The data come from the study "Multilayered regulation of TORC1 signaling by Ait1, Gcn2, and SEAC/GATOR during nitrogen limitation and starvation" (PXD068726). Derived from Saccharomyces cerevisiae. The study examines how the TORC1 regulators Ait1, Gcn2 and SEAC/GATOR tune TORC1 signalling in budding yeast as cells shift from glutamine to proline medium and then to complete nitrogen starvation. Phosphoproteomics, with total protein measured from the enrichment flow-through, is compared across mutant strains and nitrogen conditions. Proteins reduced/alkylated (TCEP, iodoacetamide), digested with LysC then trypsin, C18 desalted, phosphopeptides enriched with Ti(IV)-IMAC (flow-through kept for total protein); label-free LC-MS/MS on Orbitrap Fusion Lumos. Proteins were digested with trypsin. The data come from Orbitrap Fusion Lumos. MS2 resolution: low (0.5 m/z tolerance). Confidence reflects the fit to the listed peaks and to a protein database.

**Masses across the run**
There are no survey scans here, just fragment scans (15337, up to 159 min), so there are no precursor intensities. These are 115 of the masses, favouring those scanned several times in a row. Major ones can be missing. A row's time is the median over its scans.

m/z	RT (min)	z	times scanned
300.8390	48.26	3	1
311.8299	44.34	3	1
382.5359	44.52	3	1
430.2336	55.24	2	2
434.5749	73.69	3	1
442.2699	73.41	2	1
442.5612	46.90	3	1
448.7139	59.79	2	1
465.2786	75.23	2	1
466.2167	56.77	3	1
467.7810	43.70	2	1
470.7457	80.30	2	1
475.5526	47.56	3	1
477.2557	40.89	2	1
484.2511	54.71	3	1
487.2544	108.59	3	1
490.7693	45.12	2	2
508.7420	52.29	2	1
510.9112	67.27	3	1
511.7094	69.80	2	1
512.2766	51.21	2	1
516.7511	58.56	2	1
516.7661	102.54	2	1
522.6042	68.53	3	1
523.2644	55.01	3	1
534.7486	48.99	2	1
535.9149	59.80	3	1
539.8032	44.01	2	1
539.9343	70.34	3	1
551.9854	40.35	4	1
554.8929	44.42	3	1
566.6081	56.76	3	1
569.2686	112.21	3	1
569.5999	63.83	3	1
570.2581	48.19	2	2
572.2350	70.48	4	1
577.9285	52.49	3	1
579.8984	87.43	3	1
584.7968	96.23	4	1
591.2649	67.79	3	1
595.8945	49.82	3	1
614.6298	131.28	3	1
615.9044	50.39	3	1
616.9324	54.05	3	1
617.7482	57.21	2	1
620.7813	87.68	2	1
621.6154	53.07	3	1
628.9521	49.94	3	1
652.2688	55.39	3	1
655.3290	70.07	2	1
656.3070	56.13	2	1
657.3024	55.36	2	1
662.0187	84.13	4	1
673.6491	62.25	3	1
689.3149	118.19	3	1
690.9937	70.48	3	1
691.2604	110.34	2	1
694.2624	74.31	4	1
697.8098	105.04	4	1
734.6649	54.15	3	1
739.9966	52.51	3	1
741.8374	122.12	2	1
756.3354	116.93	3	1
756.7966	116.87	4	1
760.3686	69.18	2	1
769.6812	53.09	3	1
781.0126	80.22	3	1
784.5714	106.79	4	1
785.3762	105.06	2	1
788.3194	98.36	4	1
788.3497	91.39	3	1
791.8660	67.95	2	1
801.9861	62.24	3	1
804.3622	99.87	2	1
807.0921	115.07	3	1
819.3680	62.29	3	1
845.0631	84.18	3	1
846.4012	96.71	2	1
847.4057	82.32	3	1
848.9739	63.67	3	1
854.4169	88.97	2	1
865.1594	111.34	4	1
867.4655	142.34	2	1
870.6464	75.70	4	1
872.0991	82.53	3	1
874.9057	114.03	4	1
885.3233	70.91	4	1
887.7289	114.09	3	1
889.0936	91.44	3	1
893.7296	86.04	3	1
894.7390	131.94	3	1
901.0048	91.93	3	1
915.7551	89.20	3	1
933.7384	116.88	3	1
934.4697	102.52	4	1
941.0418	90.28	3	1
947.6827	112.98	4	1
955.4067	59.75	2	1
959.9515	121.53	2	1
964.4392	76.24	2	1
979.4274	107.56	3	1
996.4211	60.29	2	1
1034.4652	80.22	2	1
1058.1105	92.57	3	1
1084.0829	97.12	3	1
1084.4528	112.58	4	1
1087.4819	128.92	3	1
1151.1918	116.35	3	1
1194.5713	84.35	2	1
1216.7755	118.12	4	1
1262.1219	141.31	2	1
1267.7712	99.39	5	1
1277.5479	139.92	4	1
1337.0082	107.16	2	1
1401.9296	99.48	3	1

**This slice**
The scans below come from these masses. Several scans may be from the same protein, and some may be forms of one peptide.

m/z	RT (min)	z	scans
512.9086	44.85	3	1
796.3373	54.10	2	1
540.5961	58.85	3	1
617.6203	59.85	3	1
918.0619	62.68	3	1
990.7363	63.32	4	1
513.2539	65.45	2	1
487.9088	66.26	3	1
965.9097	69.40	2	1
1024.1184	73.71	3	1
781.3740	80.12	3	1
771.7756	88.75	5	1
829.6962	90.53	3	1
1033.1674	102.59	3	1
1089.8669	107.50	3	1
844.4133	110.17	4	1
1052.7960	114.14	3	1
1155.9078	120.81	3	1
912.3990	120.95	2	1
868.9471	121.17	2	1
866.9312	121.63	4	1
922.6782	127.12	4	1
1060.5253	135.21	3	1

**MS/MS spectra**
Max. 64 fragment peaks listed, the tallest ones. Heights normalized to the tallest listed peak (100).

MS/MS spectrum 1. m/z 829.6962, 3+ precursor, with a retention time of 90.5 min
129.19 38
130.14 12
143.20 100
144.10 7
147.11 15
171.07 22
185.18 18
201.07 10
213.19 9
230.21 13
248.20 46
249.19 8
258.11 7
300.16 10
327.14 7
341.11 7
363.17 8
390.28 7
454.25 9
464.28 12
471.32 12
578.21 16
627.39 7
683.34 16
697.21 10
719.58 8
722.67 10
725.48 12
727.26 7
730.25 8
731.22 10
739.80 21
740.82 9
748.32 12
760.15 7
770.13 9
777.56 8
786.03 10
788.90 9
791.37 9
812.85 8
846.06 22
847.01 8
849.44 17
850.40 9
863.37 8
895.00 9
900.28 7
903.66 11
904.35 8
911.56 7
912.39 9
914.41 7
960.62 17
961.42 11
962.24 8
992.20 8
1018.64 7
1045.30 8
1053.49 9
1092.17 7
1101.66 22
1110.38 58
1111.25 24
Top candidate: GIDS[+79.9663]DNDNVIREDDTGINTDTK [99%]
From: Chromosomal passenger complex protein BIR1 (BIR1, P47134)
Labelled peaks:
129.19	y1-H2O
143.20	a2
147.11	y1
171.07	b2
230.21	y2-H2O
248.20	y2
258.11	a3
363.17	y3
464.28	y4
578.21	y5
739.80	y13++
748.32	y7
788.90	y14++
846.06	y15++
849.44	y8
850.40	y8 isotope
903.66	y16++
912.39	b9-H3PO4
960.62	y17++
1101.66	y19++
1110.38	y20-H3PO4++

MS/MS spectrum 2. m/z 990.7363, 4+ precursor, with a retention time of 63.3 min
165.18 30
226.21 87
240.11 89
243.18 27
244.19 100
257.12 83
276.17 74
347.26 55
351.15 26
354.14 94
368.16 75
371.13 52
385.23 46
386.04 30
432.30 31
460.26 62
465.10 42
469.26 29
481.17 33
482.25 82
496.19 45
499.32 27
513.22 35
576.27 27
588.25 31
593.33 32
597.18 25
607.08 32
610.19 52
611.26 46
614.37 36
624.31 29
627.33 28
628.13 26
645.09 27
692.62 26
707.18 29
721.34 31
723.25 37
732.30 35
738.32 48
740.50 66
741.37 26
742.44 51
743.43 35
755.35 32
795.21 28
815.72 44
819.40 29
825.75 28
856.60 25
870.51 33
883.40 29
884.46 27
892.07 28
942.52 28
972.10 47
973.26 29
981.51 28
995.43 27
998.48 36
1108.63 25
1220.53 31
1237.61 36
Top candidate: FQALQQQQQQQQNQQQQNQQPQQQQQQQQNPK [90%]
From: SWI/SNF chromatin-remodeling complex subunit SWI1 (SWI1, P09547)
Labelled peaks:
226.21	y2-H2O
244.19	y2
276.17	b2
347.26	b3
460.26	b4
469.26	y4-NH3
588.25	b5
614.37	y5
740.50	y12++
742.44	y6
870.51	y7
981.51	y8-NH3
998.48	y8
1108.63	y9-H2O or y18-H2O++

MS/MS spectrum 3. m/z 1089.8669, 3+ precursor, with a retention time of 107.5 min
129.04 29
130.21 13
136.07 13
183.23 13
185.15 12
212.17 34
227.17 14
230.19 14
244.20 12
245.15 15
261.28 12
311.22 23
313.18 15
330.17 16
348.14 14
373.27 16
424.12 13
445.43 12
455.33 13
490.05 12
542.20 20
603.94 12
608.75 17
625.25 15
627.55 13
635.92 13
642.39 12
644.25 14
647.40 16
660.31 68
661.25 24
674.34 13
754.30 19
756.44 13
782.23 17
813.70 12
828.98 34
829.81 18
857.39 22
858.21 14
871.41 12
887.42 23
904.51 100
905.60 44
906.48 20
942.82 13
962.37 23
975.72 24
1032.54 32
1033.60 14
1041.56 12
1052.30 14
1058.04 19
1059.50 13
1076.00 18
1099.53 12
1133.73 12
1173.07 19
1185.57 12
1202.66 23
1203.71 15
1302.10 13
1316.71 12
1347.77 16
Top candidate: TKNESPAFEES[+79.9663]PLTPNVSNLKPFPSQSNK [30%]; alternatively TKNESPAFEESPLT[+79.9663]PNVSNLKPFPSQSNK [30%]; alternatively TKNES[+79.9663]PAFEESPLTPNVSNLKPFPSQSNK [25%]
Positional isomers that this scan does not fully resolve.
From: Protein ORM2 (ORM2, Q06144)
Labelled peaks, assuming the first:
129.04	y1-H2O
212.17	b2-H2O
230.19	b2
244.20	y2-NH3
261.28	y2
330.17	y3-H2O
348.14	y3
542.20	b5-H2O
660.31	y6
661.25	y6 isotope
828.98	y15++
857.39	b8-H2O
858.21	b8-H2O isotope
887.42	y8-NH3
904.51	y8
905.60	y8 isotope
975.72	y26+++ or y18-H2O++
1032.54	y9
1033.60	y9 isotope
1133.73	b21-H3PO4++ or b10
1202.66	b11-H3PO4
1203.71	b11-H3PO4 isotope
1347.77	b25-H3PO4++

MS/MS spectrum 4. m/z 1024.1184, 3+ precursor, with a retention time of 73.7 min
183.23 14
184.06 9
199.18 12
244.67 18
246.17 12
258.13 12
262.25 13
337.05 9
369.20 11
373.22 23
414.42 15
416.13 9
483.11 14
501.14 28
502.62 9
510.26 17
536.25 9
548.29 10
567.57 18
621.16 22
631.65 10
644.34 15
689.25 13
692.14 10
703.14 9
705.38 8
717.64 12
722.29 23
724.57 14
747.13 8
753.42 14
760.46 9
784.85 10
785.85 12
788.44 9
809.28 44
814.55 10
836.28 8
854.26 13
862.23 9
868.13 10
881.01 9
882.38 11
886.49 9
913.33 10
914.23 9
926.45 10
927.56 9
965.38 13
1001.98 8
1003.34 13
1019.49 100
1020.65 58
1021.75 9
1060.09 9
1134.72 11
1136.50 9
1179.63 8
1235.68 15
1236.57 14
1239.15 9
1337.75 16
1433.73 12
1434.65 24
Top candidate: DEQQSSQSNDSSANASPTTDPISTGSNTSR as its M+1 isotope [90%]
From: MAP-homologous protein 1 (MHP1, P43638)
Labelled peaks:
262.25	y2
373.22	b3
483.11	b4-H2O
501.14	b4
510.26	y10++
621.16	y6
722.29	y7
809.28	y8
1019.49	y10
1020.65	y10 isotope
1235.68	y12
1236.57	y12 isotope
1433.73	y14

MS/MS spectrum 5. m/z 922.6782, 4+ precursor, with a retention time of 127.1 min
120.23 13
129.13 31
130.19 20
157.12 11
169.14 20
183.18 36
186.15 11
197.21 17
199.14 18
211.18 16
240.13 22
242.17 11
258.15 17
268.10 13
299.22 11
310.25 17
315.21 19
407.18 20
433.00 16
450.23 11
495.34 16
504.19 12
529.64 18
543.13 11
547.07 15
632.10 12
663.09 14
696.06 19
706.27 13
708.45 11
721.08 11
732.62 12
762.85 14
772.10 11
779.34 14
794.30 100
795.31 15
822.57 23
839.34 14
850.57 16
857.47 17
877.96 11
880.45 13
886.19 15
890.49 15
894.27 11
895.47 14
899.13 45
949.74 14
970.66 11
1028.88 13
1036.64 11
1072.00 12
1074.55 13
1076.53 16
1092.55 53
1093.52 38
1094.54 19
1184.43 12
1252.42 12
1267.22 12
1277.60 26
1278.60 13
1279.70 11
Top candidate: EKSNS[+79.9663]PTSFFDGS[+79.9663]ASSTPIPVLGKPTDATGNTTSK as its M+1 isotope [25%]; alternatively EKSNS[+79.9663]PTSFFDGSASST[+79.9663]PIPVLGKPTDATGNTTSK as its M+1 isotope [10%]; alternatively EKS[+79.9663]NS[+79.9663]PTSFFDGSASSTPIPVLGKPTDATGNTTSK as its M+1 isotope [10%]; alternatively EKSNS[+79.9663]PTSFFDGSASS[+79.9663]TPIPVLGKPTDATGNTTSK as its M+1 isotope [10%]
Positional isomers that this scan does not fully resolve.
From: Nucleoporin NUP1 (NUP1, P20676), if the peptide is right
Labelled peaks, assuming the first:
120.23	Imm-F
129.13	y1-H2O
240.13	b2-H2O
258.15	b2
407.18	b8-H3PO4++
696.06	y14++
706.27	b6-NH3
708.45	y7
779.34	y8
794.30	y16++
850.57	y17++
894.27	y9 or b8-NH3
895.47	b16++
899.13	y18++
949.74	y19++
1036.64	y21++
1072.00	y22++
1074.55	y11-H2O
1092.55	y11
1093.52	y11 isotope
1184.43	y24++
1277.60	y13
1278.60	y13 isotope

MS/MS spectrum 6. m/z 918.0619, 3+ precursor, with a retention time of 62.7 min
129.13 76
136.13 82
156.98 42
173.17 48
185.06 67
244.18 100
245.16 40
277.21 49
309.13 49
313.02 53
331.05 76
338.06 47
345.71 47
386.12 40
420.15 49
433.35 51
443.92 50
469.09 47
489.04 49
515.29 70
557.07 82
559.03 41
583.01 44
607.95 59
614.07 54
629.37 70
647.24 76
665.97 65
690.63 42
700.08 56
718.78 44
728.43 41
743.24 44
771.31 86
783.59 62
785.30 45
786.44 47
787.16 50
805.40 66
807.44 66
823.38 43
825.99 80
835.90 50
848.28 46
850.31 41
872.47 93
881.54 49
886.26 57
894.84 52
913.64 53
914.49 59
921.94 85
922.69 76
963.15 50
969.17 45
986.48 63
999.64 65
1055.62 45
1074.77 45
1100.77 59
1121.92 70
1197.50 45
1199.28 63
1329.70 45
Top candidate: SSSASNEFVPNTSDNNNNSNNHNMR as its M+1 isotope [90%]
From: SWI/SNF chromatin-remodeling complex subunit SWI1 (SWI1, P09547)
Labelled peaks:
420.15	y3 or b5
557.07	y4
785.30	y6
872.47	y7
921.94	y16++
986.48	y8

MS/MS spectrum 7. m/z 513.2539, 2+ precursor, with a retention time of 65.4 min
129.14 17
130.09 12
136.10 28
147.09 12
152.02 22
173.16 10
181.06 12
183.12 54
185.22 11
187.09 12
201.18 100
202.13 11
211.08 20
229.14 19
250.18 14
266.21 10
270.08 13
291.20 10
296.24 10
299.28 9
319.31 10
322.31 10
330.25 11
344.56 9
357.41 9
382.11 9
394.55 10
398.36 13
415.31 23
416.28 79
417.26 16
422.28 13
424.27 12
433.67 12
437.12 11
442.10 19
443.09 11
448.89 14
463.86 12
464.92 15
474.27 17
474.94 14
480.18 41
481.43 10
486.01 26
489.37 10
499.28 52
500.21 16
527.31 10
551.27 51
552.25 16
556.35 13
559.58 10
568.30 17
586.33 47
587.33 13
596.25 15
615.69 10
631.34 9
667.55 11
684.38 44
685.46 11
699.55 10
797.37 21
Top candidate: EVIST[+79.9663]PTAK [98%]
From: Chromosomal passenger complex protein BIR1 (BIR1, P47134)
Labelled peaks:
129.14	y1-H2O
147.09	y1
201.18	a2
211.08	b2-H2O
229.14	b2
299.28	y5++
319.31	y3
416.28	y4
417.26	y4 isotope
448.89	y8++
499.28	y5-H3PO4
500.21	y5-H3PO4 isotope
586.33	y6-H3PO4
587.33	y6-H3PO4 isotope
684.38	y6
685.46	y6 isotope
699.55	y7-H3PO4
797.37	y7

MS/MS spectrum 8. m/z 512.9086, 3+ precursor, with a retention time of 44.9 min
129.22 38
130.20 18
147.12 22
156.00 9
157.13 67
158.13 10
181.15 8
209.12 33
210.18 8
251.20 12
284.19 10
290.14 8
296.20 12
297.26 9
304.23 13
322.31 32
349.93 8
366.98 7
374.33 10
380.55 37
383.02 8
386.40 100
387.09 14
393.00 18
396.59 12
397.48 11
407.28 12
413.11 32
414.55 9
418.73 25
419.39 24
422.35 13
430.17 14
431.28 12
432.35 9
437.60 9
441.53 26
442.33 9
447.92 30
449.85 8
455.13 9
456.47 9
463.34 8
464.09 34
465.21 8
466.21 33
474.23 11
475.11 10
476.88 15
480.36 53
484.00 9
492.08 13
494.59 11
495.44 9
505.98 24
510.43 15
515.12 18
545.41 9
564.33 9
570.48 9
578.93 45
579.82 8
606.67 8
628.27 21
Top candidate: AIHASPS[+79.9663]TKS[+79.9663]IHK [45%]; alternatively AIHASPST[+79.9663]KS[+79.9663]IHK [45%]
Positional isomers that this scan does not fully resolve.
From: Probable serine/threonine-protein kinase HSL1 (HSL1, P34244)
Labelled peaks, assuming the first:
129.22	y1-H2O
147.12	y1
157.13	a2
284.19	y2
304.23	b3-H2O
322.31	b3
374.33	b8-H3PO4++
466.21	y4-H3PO4
564.33	y4

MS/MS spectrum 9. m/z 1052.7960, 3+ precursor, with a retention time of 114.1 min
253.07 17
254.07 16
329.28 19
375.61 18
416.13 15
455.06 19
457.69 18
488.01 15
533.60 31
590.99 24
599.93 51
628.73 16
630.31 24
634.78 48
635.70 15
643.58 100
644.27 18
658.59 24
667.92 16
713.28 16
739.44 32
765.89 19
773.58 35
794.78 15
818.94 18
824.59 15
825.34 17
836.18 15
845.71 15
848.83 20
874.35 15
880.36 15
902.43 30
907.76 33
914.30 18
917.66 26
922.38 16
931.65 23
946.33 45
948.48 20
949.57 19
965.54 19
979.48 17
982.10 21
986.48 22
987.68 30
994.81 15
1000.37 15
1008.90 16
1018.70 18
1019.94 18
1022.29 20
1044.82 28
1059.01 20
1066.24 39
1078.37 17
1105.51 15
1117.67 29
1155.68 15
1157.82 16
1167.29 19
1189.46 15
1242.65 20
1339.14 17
Top candidate: TRNEENTTHDSLFSSTADLNLSS[+79.9663]ES[+79.9663]LK [35%]; alternatively TRNEENTTHDSLFSSTADLNLS[+79.9663]SES[+79.9663]LK [20%]; alternatively TRNEENTTHDSLFSSTADLNLS[+79.9663]S[+79.9663]ESLK [5%]
Positional isomers that this scan does not fully resolve.
From: BEM1-interacting protein 1 (BOI1, P38041), if the peptide is right
Labelled peaks, assuming the first:
329.28	y3-H3PO4
599.93	b10++
630.31	b5
643.58	b11++
773.58	b13++
825.34	y7-H3PO4
946.33	b8 or b17++
1117.67	b20++

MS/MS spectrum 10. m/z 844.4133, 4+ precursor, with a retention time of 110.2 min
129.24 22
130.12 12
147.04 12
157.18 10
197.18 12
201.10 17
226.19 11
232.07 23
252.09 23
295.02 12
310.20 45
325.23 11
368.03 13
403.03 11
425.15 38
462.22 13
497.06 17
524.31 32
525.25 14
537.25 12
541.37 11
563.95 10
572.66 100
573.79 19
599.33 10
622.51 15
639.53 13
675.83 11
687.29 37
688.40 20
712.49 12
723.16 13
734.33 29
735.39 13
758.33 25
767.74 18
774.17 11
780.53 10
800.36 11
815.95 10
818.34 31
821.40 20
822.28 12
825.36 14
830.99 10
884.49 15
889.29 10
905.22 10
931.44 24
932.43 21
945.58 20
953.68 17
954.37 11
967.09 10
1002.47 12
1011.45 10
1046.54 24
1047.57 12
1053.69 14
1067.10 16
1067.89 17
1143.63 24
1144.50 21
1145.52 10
Top candidate: DIFES[+79.9663]PGRAPKPPSYPSPVQPPQSPSFNNR as its M+1 isotope [80%]
From: BEM1-interacting protein 1 (BOI1, P38041), if the peptide is right
Labelled peaks:
157.18	y1-H2O
201.10	a2
403.03	y3
572.66	y10++
639.53	b12-H3PO4++
734.33	y6
735.39	y6 isotope
780.53	b14++
821.40	y7
822.28	y7 isotope
884.49	b8-H3PO4
905.22	b17-H3PO4++
931.44	y8-H2O
953.68	b18-H3PO4++
954.37	b17++ or a8
1002.47	b18++
1046.54	y9
1047.57	y9 isotope
1067.10	b20-H3PO4++
1143.63	y10
1144.50	y10 isotope

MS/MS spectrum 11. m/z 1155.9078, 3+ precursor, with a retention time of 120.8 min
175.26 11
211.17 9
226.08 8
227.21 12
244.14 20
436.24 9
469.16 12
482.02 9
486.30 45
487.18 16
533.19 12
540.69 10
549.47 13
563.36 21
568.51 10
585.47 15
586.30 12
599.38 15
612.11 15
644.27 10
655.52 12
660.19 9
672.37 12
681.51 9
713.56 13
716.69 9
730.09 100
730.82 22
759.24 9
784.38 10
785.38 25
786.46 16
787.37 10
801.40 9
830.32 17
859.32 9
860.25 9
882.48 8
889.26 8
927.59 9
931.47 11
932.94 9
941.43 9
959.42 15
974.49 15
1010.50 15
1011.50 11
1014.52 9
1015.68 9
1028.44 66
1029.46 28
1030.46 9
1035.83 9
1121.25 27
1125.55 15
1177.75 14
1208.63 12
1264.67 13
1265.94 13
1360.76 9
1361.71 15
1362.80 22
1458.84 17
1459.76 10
Top candidate: ERTATISAES[+79.9663]PPPLQYNAPPSYNDTVVPLTR as its M+1 isotope [95%]
From: MAP-homologous protein 1 (MHP1, P43638)
Labelled peaks:
175.26	y1
486.30	y4
487.18	y4 isotope
563.36	b11-H3PO4++
585.47	y5
612.11	b12-H3PO4++ or b11++
672.37	b6
681.51	y12++
730.09	y13++
759.24	b7
785.38	y7
786.46	y7 isotope
830.32	b8 or b15++
882.48	y8-H2O
931.47	a9
941.43	b9-H2O
1014.52	y9
1028.44	b10-H3PO4
1029.46	b10-H3PO4 isotope
1125.55	b11-H3PO4
1177.75	y10
1264.67	y11
1361.71	y12
1458.84	y13
1459.76	y13 isotope

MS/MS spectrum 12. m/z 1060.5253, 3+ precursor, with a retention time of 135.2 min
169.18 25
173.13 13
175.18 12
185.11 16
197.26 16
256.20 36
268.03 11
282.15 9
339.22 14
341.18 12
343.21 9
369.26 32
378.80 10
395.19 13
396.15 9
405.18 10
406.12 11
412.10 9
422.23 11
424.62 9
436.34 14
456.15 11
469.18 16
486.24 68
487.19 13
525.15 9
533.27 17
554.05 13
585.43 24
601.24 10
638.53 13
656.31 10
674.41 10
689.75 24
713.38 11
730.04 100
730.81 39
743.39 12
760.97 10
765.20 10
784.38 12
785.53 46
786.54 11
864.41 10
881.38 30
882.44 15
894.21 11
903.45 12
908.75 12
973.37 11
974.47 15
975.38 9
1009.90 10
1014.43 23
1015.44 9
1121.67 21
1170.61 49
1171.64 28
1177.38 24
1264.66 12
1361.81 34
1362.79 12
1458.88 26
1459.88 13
Top candidate: TATISAES[+79.9663]PPPLQYNAPPSYNDTVVPLTR [80%]; alternatively TAT[+79.9663]ISAESPPPLQYNAPPSYNDTVVPLTR [10%]
Positional isomers that this scan does not fully resolve.
From: MAP-homologous protein 1 (MHP1, P43638)
Labelled peaks, assuming the first:
173.13	b2
175.18	y1
256.20	b3-H2O
369.26	b4-H2O
486.24	y4
487.19	y4 isotope
585.43	y5
656.31	b7-H2O
674.41	b7
730.04	y13++
743.39	b8-H3PO4
785.53	y7
786.54	y7 isotope
1014.43	y9
1015.44	y9 isotope
1121.67	y20++
1264.66	y11
1361.81	y12
1362.79	y12 isotope
1458.88	y13
1459.88	y13 isotope

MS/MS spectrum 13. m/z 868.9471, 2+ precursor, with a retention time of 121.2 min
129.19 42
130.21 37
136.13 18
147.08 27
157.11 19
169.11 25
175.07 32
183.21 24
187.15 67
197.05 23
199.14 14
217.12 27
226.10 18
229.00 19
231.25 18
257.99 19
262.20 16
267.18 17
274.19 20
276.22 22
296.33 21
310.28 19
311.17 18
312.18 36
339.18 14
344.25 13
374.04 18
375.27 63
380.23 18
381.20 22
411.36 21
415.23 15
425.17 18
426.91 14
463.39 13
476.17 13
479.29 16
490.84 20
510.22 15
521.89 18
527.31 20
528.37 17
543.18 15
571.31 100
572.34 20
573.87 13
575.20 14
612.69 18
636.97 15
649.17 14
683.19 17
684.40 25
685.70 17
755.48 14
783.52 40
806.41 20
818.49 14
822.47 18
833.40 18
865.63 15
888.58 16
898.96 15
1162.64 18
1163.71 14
Top candidate: IS[+79.9663]EESSQLVLPVVEK [35%]; alternatively ISEES[+79.9663]SQLVLPVVEK [30%]; alternatively ISEESS[+79.9663]QLVLPVVEK [25%]
Positional isomers that this scan does not fully resolve.
From: Probable serine/threonine-protein kinase HSL1 (HSL1, P34244)
Labelled peaks, assuming the first:
129.19	y1-H2O
147.08	y1
183.21	b2-H3PO4
276.22	y2
312.18	b3-H3PO4
375.27	y3
571.31	y5
572.34	y5 isotope
684.40	y6
783.52	y7

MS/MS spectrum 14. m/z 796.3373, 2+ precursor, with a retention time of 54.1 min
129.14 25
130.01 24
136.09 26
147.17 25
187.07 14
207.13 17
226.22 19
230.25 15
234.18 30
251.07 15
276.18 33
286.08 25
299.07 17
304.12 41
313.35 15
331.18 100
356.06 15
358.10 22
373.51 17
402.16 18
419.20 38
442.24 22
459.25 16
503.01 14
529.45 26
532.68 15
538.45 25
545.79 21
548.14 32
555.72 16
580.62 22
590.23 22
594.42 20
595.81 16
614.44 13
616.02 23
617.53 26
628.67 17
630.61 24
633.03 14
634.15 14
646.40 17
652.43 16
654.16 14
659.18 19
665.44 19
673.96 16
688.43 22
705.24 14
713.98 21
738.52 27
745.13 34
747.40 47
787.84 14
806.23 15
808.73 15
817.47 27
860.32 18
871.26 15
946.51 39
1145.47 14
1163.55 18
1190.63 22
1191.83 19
Top candidate: S[+79.9663]SFDEEETKQPSK [60%]; alternatively SS[+79.9663]FDEEETKQPSK [35%]
Positional isomers that this scan does not fully resolve.
From: BEM1-interacting protein 1 (BOI1, P38041)
Labelled peaks, assuming the first:
129.14	y1-H2O
147.17	y1
234.18	y2
304.12	b3-H3PO4
331.18	y3
402.16	b3
419.20	b4-H3PO4
442.24	y4-NH3
459.25	y4
538.45	y9++
548.14	b5-H3PO4
595.81	y10++
688.43	y6
747.40	precursor-H3PO4++
806.23	b7-H3PO4
817.47	y7
946.51	y8
1163.55	b10-H3PO4
1190.63	y10
1191.83	y10 isotope

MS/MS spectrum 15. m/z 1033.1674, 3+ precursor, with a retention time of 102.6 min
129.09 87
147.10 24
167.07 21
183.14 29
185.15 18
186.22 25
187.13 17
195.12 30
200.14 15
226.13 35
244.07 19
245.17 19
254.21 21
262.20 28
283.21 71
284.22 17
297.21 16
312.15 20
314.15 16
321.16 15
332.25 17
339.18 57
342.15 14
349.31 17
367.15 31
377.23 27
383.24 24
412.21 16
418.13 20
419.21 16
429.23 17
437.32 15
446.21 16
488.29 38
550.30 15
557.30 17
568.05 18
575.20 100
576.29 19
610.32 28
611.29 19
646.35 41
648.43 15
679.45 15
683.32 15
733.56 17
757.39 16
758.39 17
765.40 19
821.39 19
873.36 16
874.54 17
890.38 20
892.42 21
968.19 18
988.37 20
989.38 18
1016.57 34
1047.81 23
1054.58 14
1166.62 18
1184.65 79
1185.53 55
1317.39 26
Top candidate: SS[+79.9663]PISNEAAKPSFSFPGKPVDVQAPTDDK as its M+1 isotope [75%]; alternatively SSPIS[+79.9663]NEAAKPSFSFPGKPVDVQAPTDDK as its M+1 isotope [15%]; alternatively S[+79.9663]SPISNEAAKPSFSFPGKPVDVQAPTDDK as its M+1 isotope [5%]
Positional isomers that this scan does not fully resolve.
From: Nucleoporin NUP1 (NUP1, P20676)
Labelled peaks, assuming the first:
129.09	y1-H2O
147.10	y1
245.17	y2-NH3
254.21	b3-H3PO4
262.20	y2
367.15	b4-H3PO4
377.23	y3
557.30	y5-H2O
575.20	y5
646.35	y6
733.56	b14-H2O++
757.39	y7-NH3
873.36	y8
968.19	y18++
988.37	y9
1016.57	y19++
1166.62	y11-H2O
1184.65	y11
1185.53	y11 isotope

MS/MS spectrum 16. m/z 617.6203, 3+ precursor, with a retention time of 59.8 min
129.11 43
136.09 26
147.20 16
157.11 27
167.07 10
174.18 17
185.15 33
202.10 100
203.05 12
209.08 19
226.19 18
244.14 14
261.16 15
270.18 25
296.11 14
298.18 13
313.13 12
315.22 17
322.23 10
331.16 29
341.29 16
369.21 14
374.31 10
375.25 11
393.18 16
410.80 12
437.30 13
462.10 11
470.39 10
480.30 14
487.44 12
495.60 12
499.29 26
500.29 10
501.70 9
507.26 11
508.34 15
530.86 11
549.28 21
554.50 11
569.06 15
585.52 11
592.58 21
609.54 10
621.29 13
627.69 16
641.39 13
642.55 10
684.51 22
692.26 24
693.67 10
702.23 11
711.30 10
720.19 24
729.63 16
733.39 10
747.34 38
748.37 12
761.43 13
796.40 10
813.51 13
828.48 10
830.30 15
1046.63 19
Top candidate: SNIALAHSET[+79.9663]PTSSNNK [90%]; alternatively SNIALAHS[+79.9663]ETPTSSNNK [10%]
Positional isomers that this scan does not fully resolve.
From: BEM1-interacting protein 1 (BOI1, P38041)
Labelled peaks, assuming the first:
129.11	y1-H2O
147.20	y1
174.18	a2
185.15	b2-NH3
202.10	b2
244.14	y2-NH3
261.16	y2
298.18	b3-NH3
315.22	b3
369.21	b4-NH3
374.31	y7++
375.25	y3
462.10	y4 or b9++
499.29	b5
500.29	b5 isotope
549.28	y5
641.39	y11++
684.51	y13-H3PO4++
733.39	y13++
747.34	y7
748.37	y7 isotope

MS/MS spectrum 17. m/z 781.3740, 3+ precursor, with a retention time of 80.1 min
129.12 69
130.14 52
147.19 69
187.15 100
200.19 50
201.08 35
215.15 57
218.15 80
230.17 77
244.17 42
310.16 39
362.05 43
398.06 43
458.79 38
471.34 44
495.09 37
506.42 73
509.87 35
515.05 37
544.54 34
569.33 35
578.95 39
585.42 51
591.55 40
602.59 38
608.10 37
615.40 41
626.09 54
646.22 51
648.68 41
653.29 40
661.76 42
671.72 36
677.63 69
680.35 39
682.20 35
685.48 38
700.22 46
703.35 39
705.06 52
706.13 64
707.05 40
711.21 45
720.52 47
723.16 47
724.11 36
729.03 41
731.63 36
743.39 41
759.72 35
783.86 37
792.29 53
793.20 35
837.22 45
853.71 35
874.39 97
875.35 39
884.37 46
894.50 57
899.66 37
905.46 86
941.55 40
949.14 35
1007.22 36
Top candidate: LTIENHEVNS[+79.9663]LHGDGGEQIAK as its M+1 isotope [98%]
From: ERAD-associated E3 ubiquitin-protein ligase HRD1 (HRD1, Q08109)
Labelled peaks:
129.12	y1-H2O
147.19	y1
187.15	a2
215.15	b2
218.15	y2
506.42	y10++
646.22	y12++
685.48	b12-H3PO4++
703.35	y13++
874.39	y9
875.35	y9 isotope

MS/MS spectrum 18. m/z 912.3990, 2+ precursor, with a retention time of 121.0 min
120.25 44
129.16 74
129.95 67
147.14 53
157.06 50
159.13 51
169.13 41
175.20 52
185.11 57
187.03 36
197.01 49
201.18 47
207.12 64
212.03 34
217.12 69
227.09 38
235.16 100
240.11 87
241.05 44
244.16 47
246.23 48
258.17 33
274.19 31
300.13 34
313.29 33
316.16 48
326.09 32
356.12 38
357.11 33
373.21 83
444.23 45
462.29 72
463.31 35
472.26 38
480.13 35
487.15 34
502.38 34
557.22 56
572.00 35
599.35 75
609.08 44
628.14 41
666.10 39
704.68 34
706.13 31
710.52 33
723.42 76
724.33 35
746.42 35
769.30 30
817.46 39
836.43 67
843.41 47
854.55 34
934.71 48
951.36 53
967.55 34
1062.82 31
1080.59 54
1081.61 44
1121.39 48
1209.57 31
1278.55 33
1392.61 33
Top candidate: FSVNS[+79.9663]EEDLNFSEVK [95%]
From: Chromosomal passenger complex protein BIR1 (BIR1, P47134)
Labelled peaks:
129.16	y1-H2O
147.14	y1
207.12	a2
217.12	b2-H2O
235.16	b2
246.23	y2
316.16	b3-H2O
462.29	y4
723.42	y6
724.33	y6 isotope
836.43	y7
1080.59	y9
1081.61	y9 isotope
1209.57	y10
1278.55	y11-H3PO4
1392.61	y12-H3PO4

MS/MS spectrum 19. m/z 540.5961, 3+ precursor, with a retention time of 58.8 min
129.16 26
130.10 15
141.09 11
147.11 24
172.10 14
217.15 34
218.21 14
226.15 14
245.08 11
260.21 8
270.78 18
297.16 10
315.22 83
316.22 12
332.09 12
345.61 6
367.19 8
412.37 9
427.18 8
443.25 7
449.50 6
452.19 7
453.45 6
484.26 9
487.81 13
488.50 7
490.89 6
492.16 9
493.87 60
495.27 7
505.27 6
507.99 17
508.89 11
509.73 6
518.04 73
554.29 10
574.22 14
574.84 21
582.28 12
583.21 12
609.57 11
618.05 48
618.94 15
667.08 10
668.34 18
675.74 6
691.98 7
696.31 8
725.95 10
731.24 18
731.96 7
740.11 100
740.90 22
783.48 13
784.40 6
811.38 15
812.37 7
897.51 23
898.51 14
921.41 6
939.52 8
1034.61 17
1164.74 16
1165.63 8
Top candidate: AS[+79.9663]FSLHNDKPQPAK [90%]; alternatively ASFS[+79.9663]LHNDKPQPAK [10%]
Positional isomers that this scan does not fully resolve.
From: MAP-homologous protein 1 (MHP1, P43638)
Labelled peaks, assuming the first:
129.16	y1-H2O
141.09	b2-H3PO4
147.11	y1
218.21	y2
270.78	y5++
297.16	y3-H2O
315.22	y3
345.61	y9+++
412.37	y11+++
443.25	y4
449.50	y8++
492.16	b13+++ or b9-H3PO4++
507.99	precursor-H3PO4+++
518.04	y9++
574.22	y10++
618.05	y11++
668.34	y6
725.95	y13-H3PO4++
783.48	y7
784.40	y7 isotope
897.51	y8
898.51	y8 isotope
1034.61	y9

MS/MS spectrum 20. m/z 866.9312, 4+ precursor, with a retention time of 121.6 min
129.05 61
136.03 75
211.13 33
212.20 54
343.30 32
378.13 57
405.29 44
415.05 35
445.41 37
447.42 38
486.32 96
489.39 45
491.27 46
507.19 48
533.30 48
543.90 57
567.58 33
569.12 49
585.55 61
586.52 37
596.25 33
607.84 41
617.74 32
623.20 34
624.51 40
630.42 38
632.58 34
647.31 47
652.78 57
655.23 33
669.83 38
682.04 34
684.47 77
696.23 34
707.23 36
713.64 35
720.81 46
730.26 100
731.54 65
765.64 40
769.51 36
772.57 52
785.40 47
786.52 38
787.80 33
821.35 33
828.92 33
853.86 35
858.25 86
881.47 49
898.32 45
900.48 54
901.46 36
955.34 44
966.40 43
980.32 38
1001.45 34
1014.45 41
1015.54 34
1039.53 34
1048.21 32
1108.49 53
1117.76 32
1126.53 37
Top candidate: ERTATIS[+79.9663]AESPPPLQYNAPPSYNDTVVPLTR [30%]; alternatively ERTAT[+79.9663]ISAESPPPLQYNAPPSYNDTVVPLTR [30%]; alternatively ERT[+79.9663]ATISAESPPPLQYNAPPSYNDTVVPLTR [25%]
Positional isomers that this scan does not fully resolve.
From: MAP-homologous protein 1 (MHP1, P43638)
Labelled peaks, assuming the first:
136.03	Imm-Y
486.32	y4
684.47	y6
785.40	y7
900.48	y8
901.46	y8 isotope
1014.45	y9
1039.53	b9
1126.53	b10

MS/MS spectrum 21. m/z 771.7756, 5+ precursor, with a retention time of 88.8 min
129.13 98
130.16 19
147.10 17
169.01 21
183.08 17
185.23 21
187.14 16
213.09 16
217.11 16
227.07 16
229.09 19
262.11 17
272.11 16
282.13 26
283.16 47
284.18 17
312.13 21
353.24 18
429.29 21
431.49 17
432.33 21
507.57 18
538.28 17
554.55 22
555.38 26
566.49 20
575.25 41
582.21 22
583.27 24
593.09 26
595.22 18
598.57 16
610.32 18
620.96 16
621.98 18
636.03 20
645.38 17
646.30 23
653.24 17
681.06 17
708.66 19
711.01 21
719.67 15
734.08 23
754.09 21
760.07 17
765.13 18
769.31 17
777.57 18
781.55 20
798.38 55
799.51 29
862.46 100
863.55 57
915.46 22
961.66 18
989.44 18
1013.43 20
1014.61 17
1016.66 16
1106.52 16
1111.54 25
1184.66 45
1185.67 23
Top candidate: SEEERKSS[+79.9663]PISNEAAKPSFSFPGKPVDVQAPTDDK [55%]; alternatively SEEERKS[+79.9663]SPISNEAAKPSFSFPGKPVDVQAPTDDK [20%]; alternatively SEEERKSSPIS[+79.9663]NEAAKPSFSFPGKPVDVQAPTDDK [5%]; alternatively S[+79.9663]EEERKSSPISNEAAKPSFSFPGKPVDVQAPTDDK [5%]
Positional isomers that this scan does not fully resolve.
From: Nucleoporin NUP1 (NUP1, P20676)
Labelled peaks, assuming the first:
129.13	y1-H2O
147.10	y1
217.11	b2
262.11	y2
575.25	y5
593.09	y11++
646.30	y6
734.08	y14++
777.57	b13++
915.46	b8-H3PO4 or y17-H2O++
1013.43	b8
1016.66	y19++
1184.66	y11
1185.67	y11 isotope

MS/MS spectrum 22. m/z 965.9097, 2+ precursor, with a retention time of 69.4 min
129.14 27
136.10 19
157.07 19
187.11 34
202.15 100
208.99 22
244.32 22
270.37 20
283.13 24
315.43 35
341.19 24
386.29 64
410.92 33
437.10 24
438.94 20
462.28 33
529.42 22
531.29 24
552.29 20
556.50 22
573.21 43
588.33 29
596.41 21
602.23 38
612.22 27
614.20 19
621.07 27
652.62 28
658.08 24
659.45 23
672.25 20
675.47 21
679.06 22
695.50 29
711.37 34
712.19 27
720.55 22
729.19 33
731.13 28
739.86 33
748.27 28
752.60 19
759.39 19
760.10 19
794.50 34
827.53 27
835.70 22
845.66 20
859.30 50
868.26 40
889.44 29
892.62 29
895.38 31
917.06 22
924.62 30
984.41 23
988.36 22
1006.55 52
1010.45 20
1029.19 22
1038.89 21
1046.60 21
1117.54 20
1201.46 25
Compared with scan 16, this peptide measures about 79.97 Da heavier. Shared peaks include that scan's b2 and b3. Moved by the same mass: that scan's y7 to 827.53.
Top candidate: SNIALAHSET[+79.9663]PTS[+79.9663]SNNK [55%]; alternatively SNIALAHSET[+79.9663]PTSS[+79.9663]NNK [15%]; alternatively SNIALAHS[+79.9663]ETPTS[+79.9663]SNNK [10%]; alternatively SNIALAHSET[+79.9663]PT[+79.9663]SSNNK [10%]
Positional isomers that this scan does not fully resolve.
From: BEM1-interacting protein 1 (BOI1, P38041)
Labelled peaks, assuming the first:
129.14	y1-H2O
202.15	b2
315.43	b3
386.29	b4
462.28	y4
531.29	y5-H3PO4
552.29	b6-H2O or b11-H3PO4++
760.10	y14-H3PO4++
794.50	b8
827.53	y7
917.06	precursor-H3PO4++
1006.55	b10-H3PO4
1201.46	b11

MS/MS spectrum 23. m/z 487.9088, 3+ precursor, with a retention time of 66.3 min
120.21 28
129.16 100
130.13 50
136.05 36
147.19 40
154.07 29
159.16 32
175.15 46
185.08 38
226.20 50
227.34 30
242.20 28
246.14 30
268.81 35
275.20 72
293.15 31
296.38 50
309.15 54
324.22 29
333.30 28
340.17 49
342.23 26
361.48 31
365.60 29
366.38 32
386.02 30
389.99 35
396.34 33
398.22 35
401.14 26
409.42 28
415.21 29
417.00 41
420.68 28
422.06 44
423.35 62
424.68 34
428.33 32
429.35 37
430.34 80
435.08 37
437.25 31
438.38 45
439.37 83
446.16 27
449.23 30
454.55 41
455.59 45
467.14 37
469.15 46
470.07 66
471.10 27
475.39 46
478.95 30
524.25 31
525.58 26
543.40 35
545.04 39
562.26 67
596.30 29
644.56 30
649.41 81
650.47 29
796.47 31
Top candidate: TGT[+79.9663]PQTFSSSIKK [95%]
From: SAGA complex subunit SGF73 (SGF73, P53165)
Labelled peaks:
120.21	Imm-F
129.16	y1-H2O
147.19	y1
159.16	b2
242.20	b3-H3PO4
275.20	y2
340.17	b3
437.25	b4
449.23	y8++
455.59	precursor-H3PO4+++
475.39	y4
562.26	y5 or y10++
649.41	y6
650.47	y6 isotope
796.47	y7

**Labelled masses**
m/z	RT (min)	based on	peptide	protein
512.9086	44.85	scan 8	AIHASPS[+79.9663]TKS[+79.9663]IHK (site uncertain)	HSL1
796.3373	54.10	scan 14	S[+79.9663]SFDEEETKQPSK (site uncertain)	BOI1
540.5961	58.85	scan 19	AS[+79.9663]FSLHNDKPQPAK (site uncertain)	MHP1
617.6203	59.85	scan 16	SNIALAHSET[+79.9663]PTSSNNK (site uncertain)	BOI1
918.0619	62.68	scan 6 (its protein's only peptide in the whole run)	SSSASNEFVPNTSDNNNNSNNHNMR as its M+1 isotope	SWI1 (rests on one peptide)
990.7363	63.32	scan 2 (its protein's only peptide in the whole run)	FQALQQQQQQQQNQQQQNQQPQQQQQQQQNPK	SWI1 (rests on one peptide)
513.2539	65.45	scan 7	EVIST[+79.9663]PTAK	BIR1
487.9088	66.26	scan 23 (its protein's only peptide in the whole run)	TGT[+79.9663]PQTFSSSIKK	SGF73 (rests on one peptide)
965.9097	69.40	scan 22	SNIALAHSET[+79.9663]PTS[+79.9663]SNNK (site uncertain)	BOI1
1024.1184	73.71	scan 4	DEQQSSQSNDSSANASPTTDPISTGSNTSR as its M+1 isotope	MHP1
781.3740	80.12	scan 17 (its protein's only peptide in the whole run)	LTIENHEVNS[+79.9663]LHGDGGEQIAK as its M+1 isotope	HRD1 (rests on one peptide)
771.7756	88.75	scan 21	SEEERKSS[+79.9663]PISNEAAKPSFSFPGKPVDVQAPTDDK (site uncertain)	NUP1
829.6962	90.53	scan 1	GIDS[+79.9663]DNDNVIREDDTGINTDTK	BIR1
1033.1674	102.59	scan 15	SS[+79.9663]PISNEAAKPSFSFPGKPVDVQAPTDDK as its M+1 isotope (site uncertain)	NUP1
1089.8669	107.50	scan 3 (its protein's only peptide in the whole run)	TKNESPAFEES[+79.9663]PLTPNVSNLKPFPSQSNK (site uncertain)	ORM2 (rests on one peptide)
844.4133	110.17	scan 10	DIFES[+79.9663]PGRAPKPPSYPSPVQPPQSPSFNNR as its M+1 isotope (uncertain)	BOI1, if the peptide is right
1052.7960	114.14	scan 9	TRNEENTTHDSLFSSTADLNLSS[+79.9663]ES[+79.9663]LK (only a guess)	BOI1, if the peptide is right
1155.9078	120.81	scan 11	ERTATISAES[+79.9663]PPPLQYNAPPSYNDTVVPLTR as its M+1 isotope	MHP1
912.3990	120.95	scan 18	FSVNS[+79.9663]EEDLNFSEVK	BIR1
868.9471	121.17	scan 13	IS[+79.9663]EESSQLVLPVVEK (site uncertain)	HSL1
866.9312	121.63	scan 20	ERTATIS[+79.9663]AESPPPLQYNAPPSYNDTVVPLTR (site uncertain)	MHP1
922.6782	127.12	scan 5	EKSNS[+79.9663]PTSFFDGS[+79.9663]ASSTPIPVLGKPTDATGNTTSK as its M+1 isotope (only a guess)	NUP1, if the peptide is right
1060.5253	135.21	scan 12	TATISAES[+79.9663]PPPLQYNAPPSYNDTVVPLTR (site uncertain)	MHP1

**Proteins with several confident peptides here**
- Scans 1, 7 and 18: 3 peptides of Chromosomal passenger complex protein BIR1 (BIR1, P47134). These scans cover residues 361-369, 474-495 and 504-518 of its 954 residues.
- Scans 2 and 6: 2 peptides of SWI/SNF chromatin-remodeling complex subunit SWI1 (SWI1, P09547). These scans cover residues 267-291 and 344-375 of its 1314 residues.
- Scans 4, 11, 12, 19 and 20: 4 peptides of MAP-homologous protein 1 (MHP1, P43638). These scans cover residues 189-219, 308-321 and 1322-1351 of its 1398 residues.
- Scans 8 and 13: 2 peptides of Probable serine/threonine-protein kinase HSL1 (HSL1, P34244). These scans cover residues 637-649 and 1324-1338 of its 1518 residues.
- Scans 14, 16 and 22: 2 peptides of BEM1-interacting protein 1 (BOI1, P38041). These scans cover residues 544-556 and 661-677 of its 980 residues. Scans 9 and 10 may belong here too.
- Scans 15 and 21: 2 peptides of Nucleoporin NUP1 (NUP1, P20676). These scans cover residues 596-630 of its 1076 residues. Scan 5 may belong here too.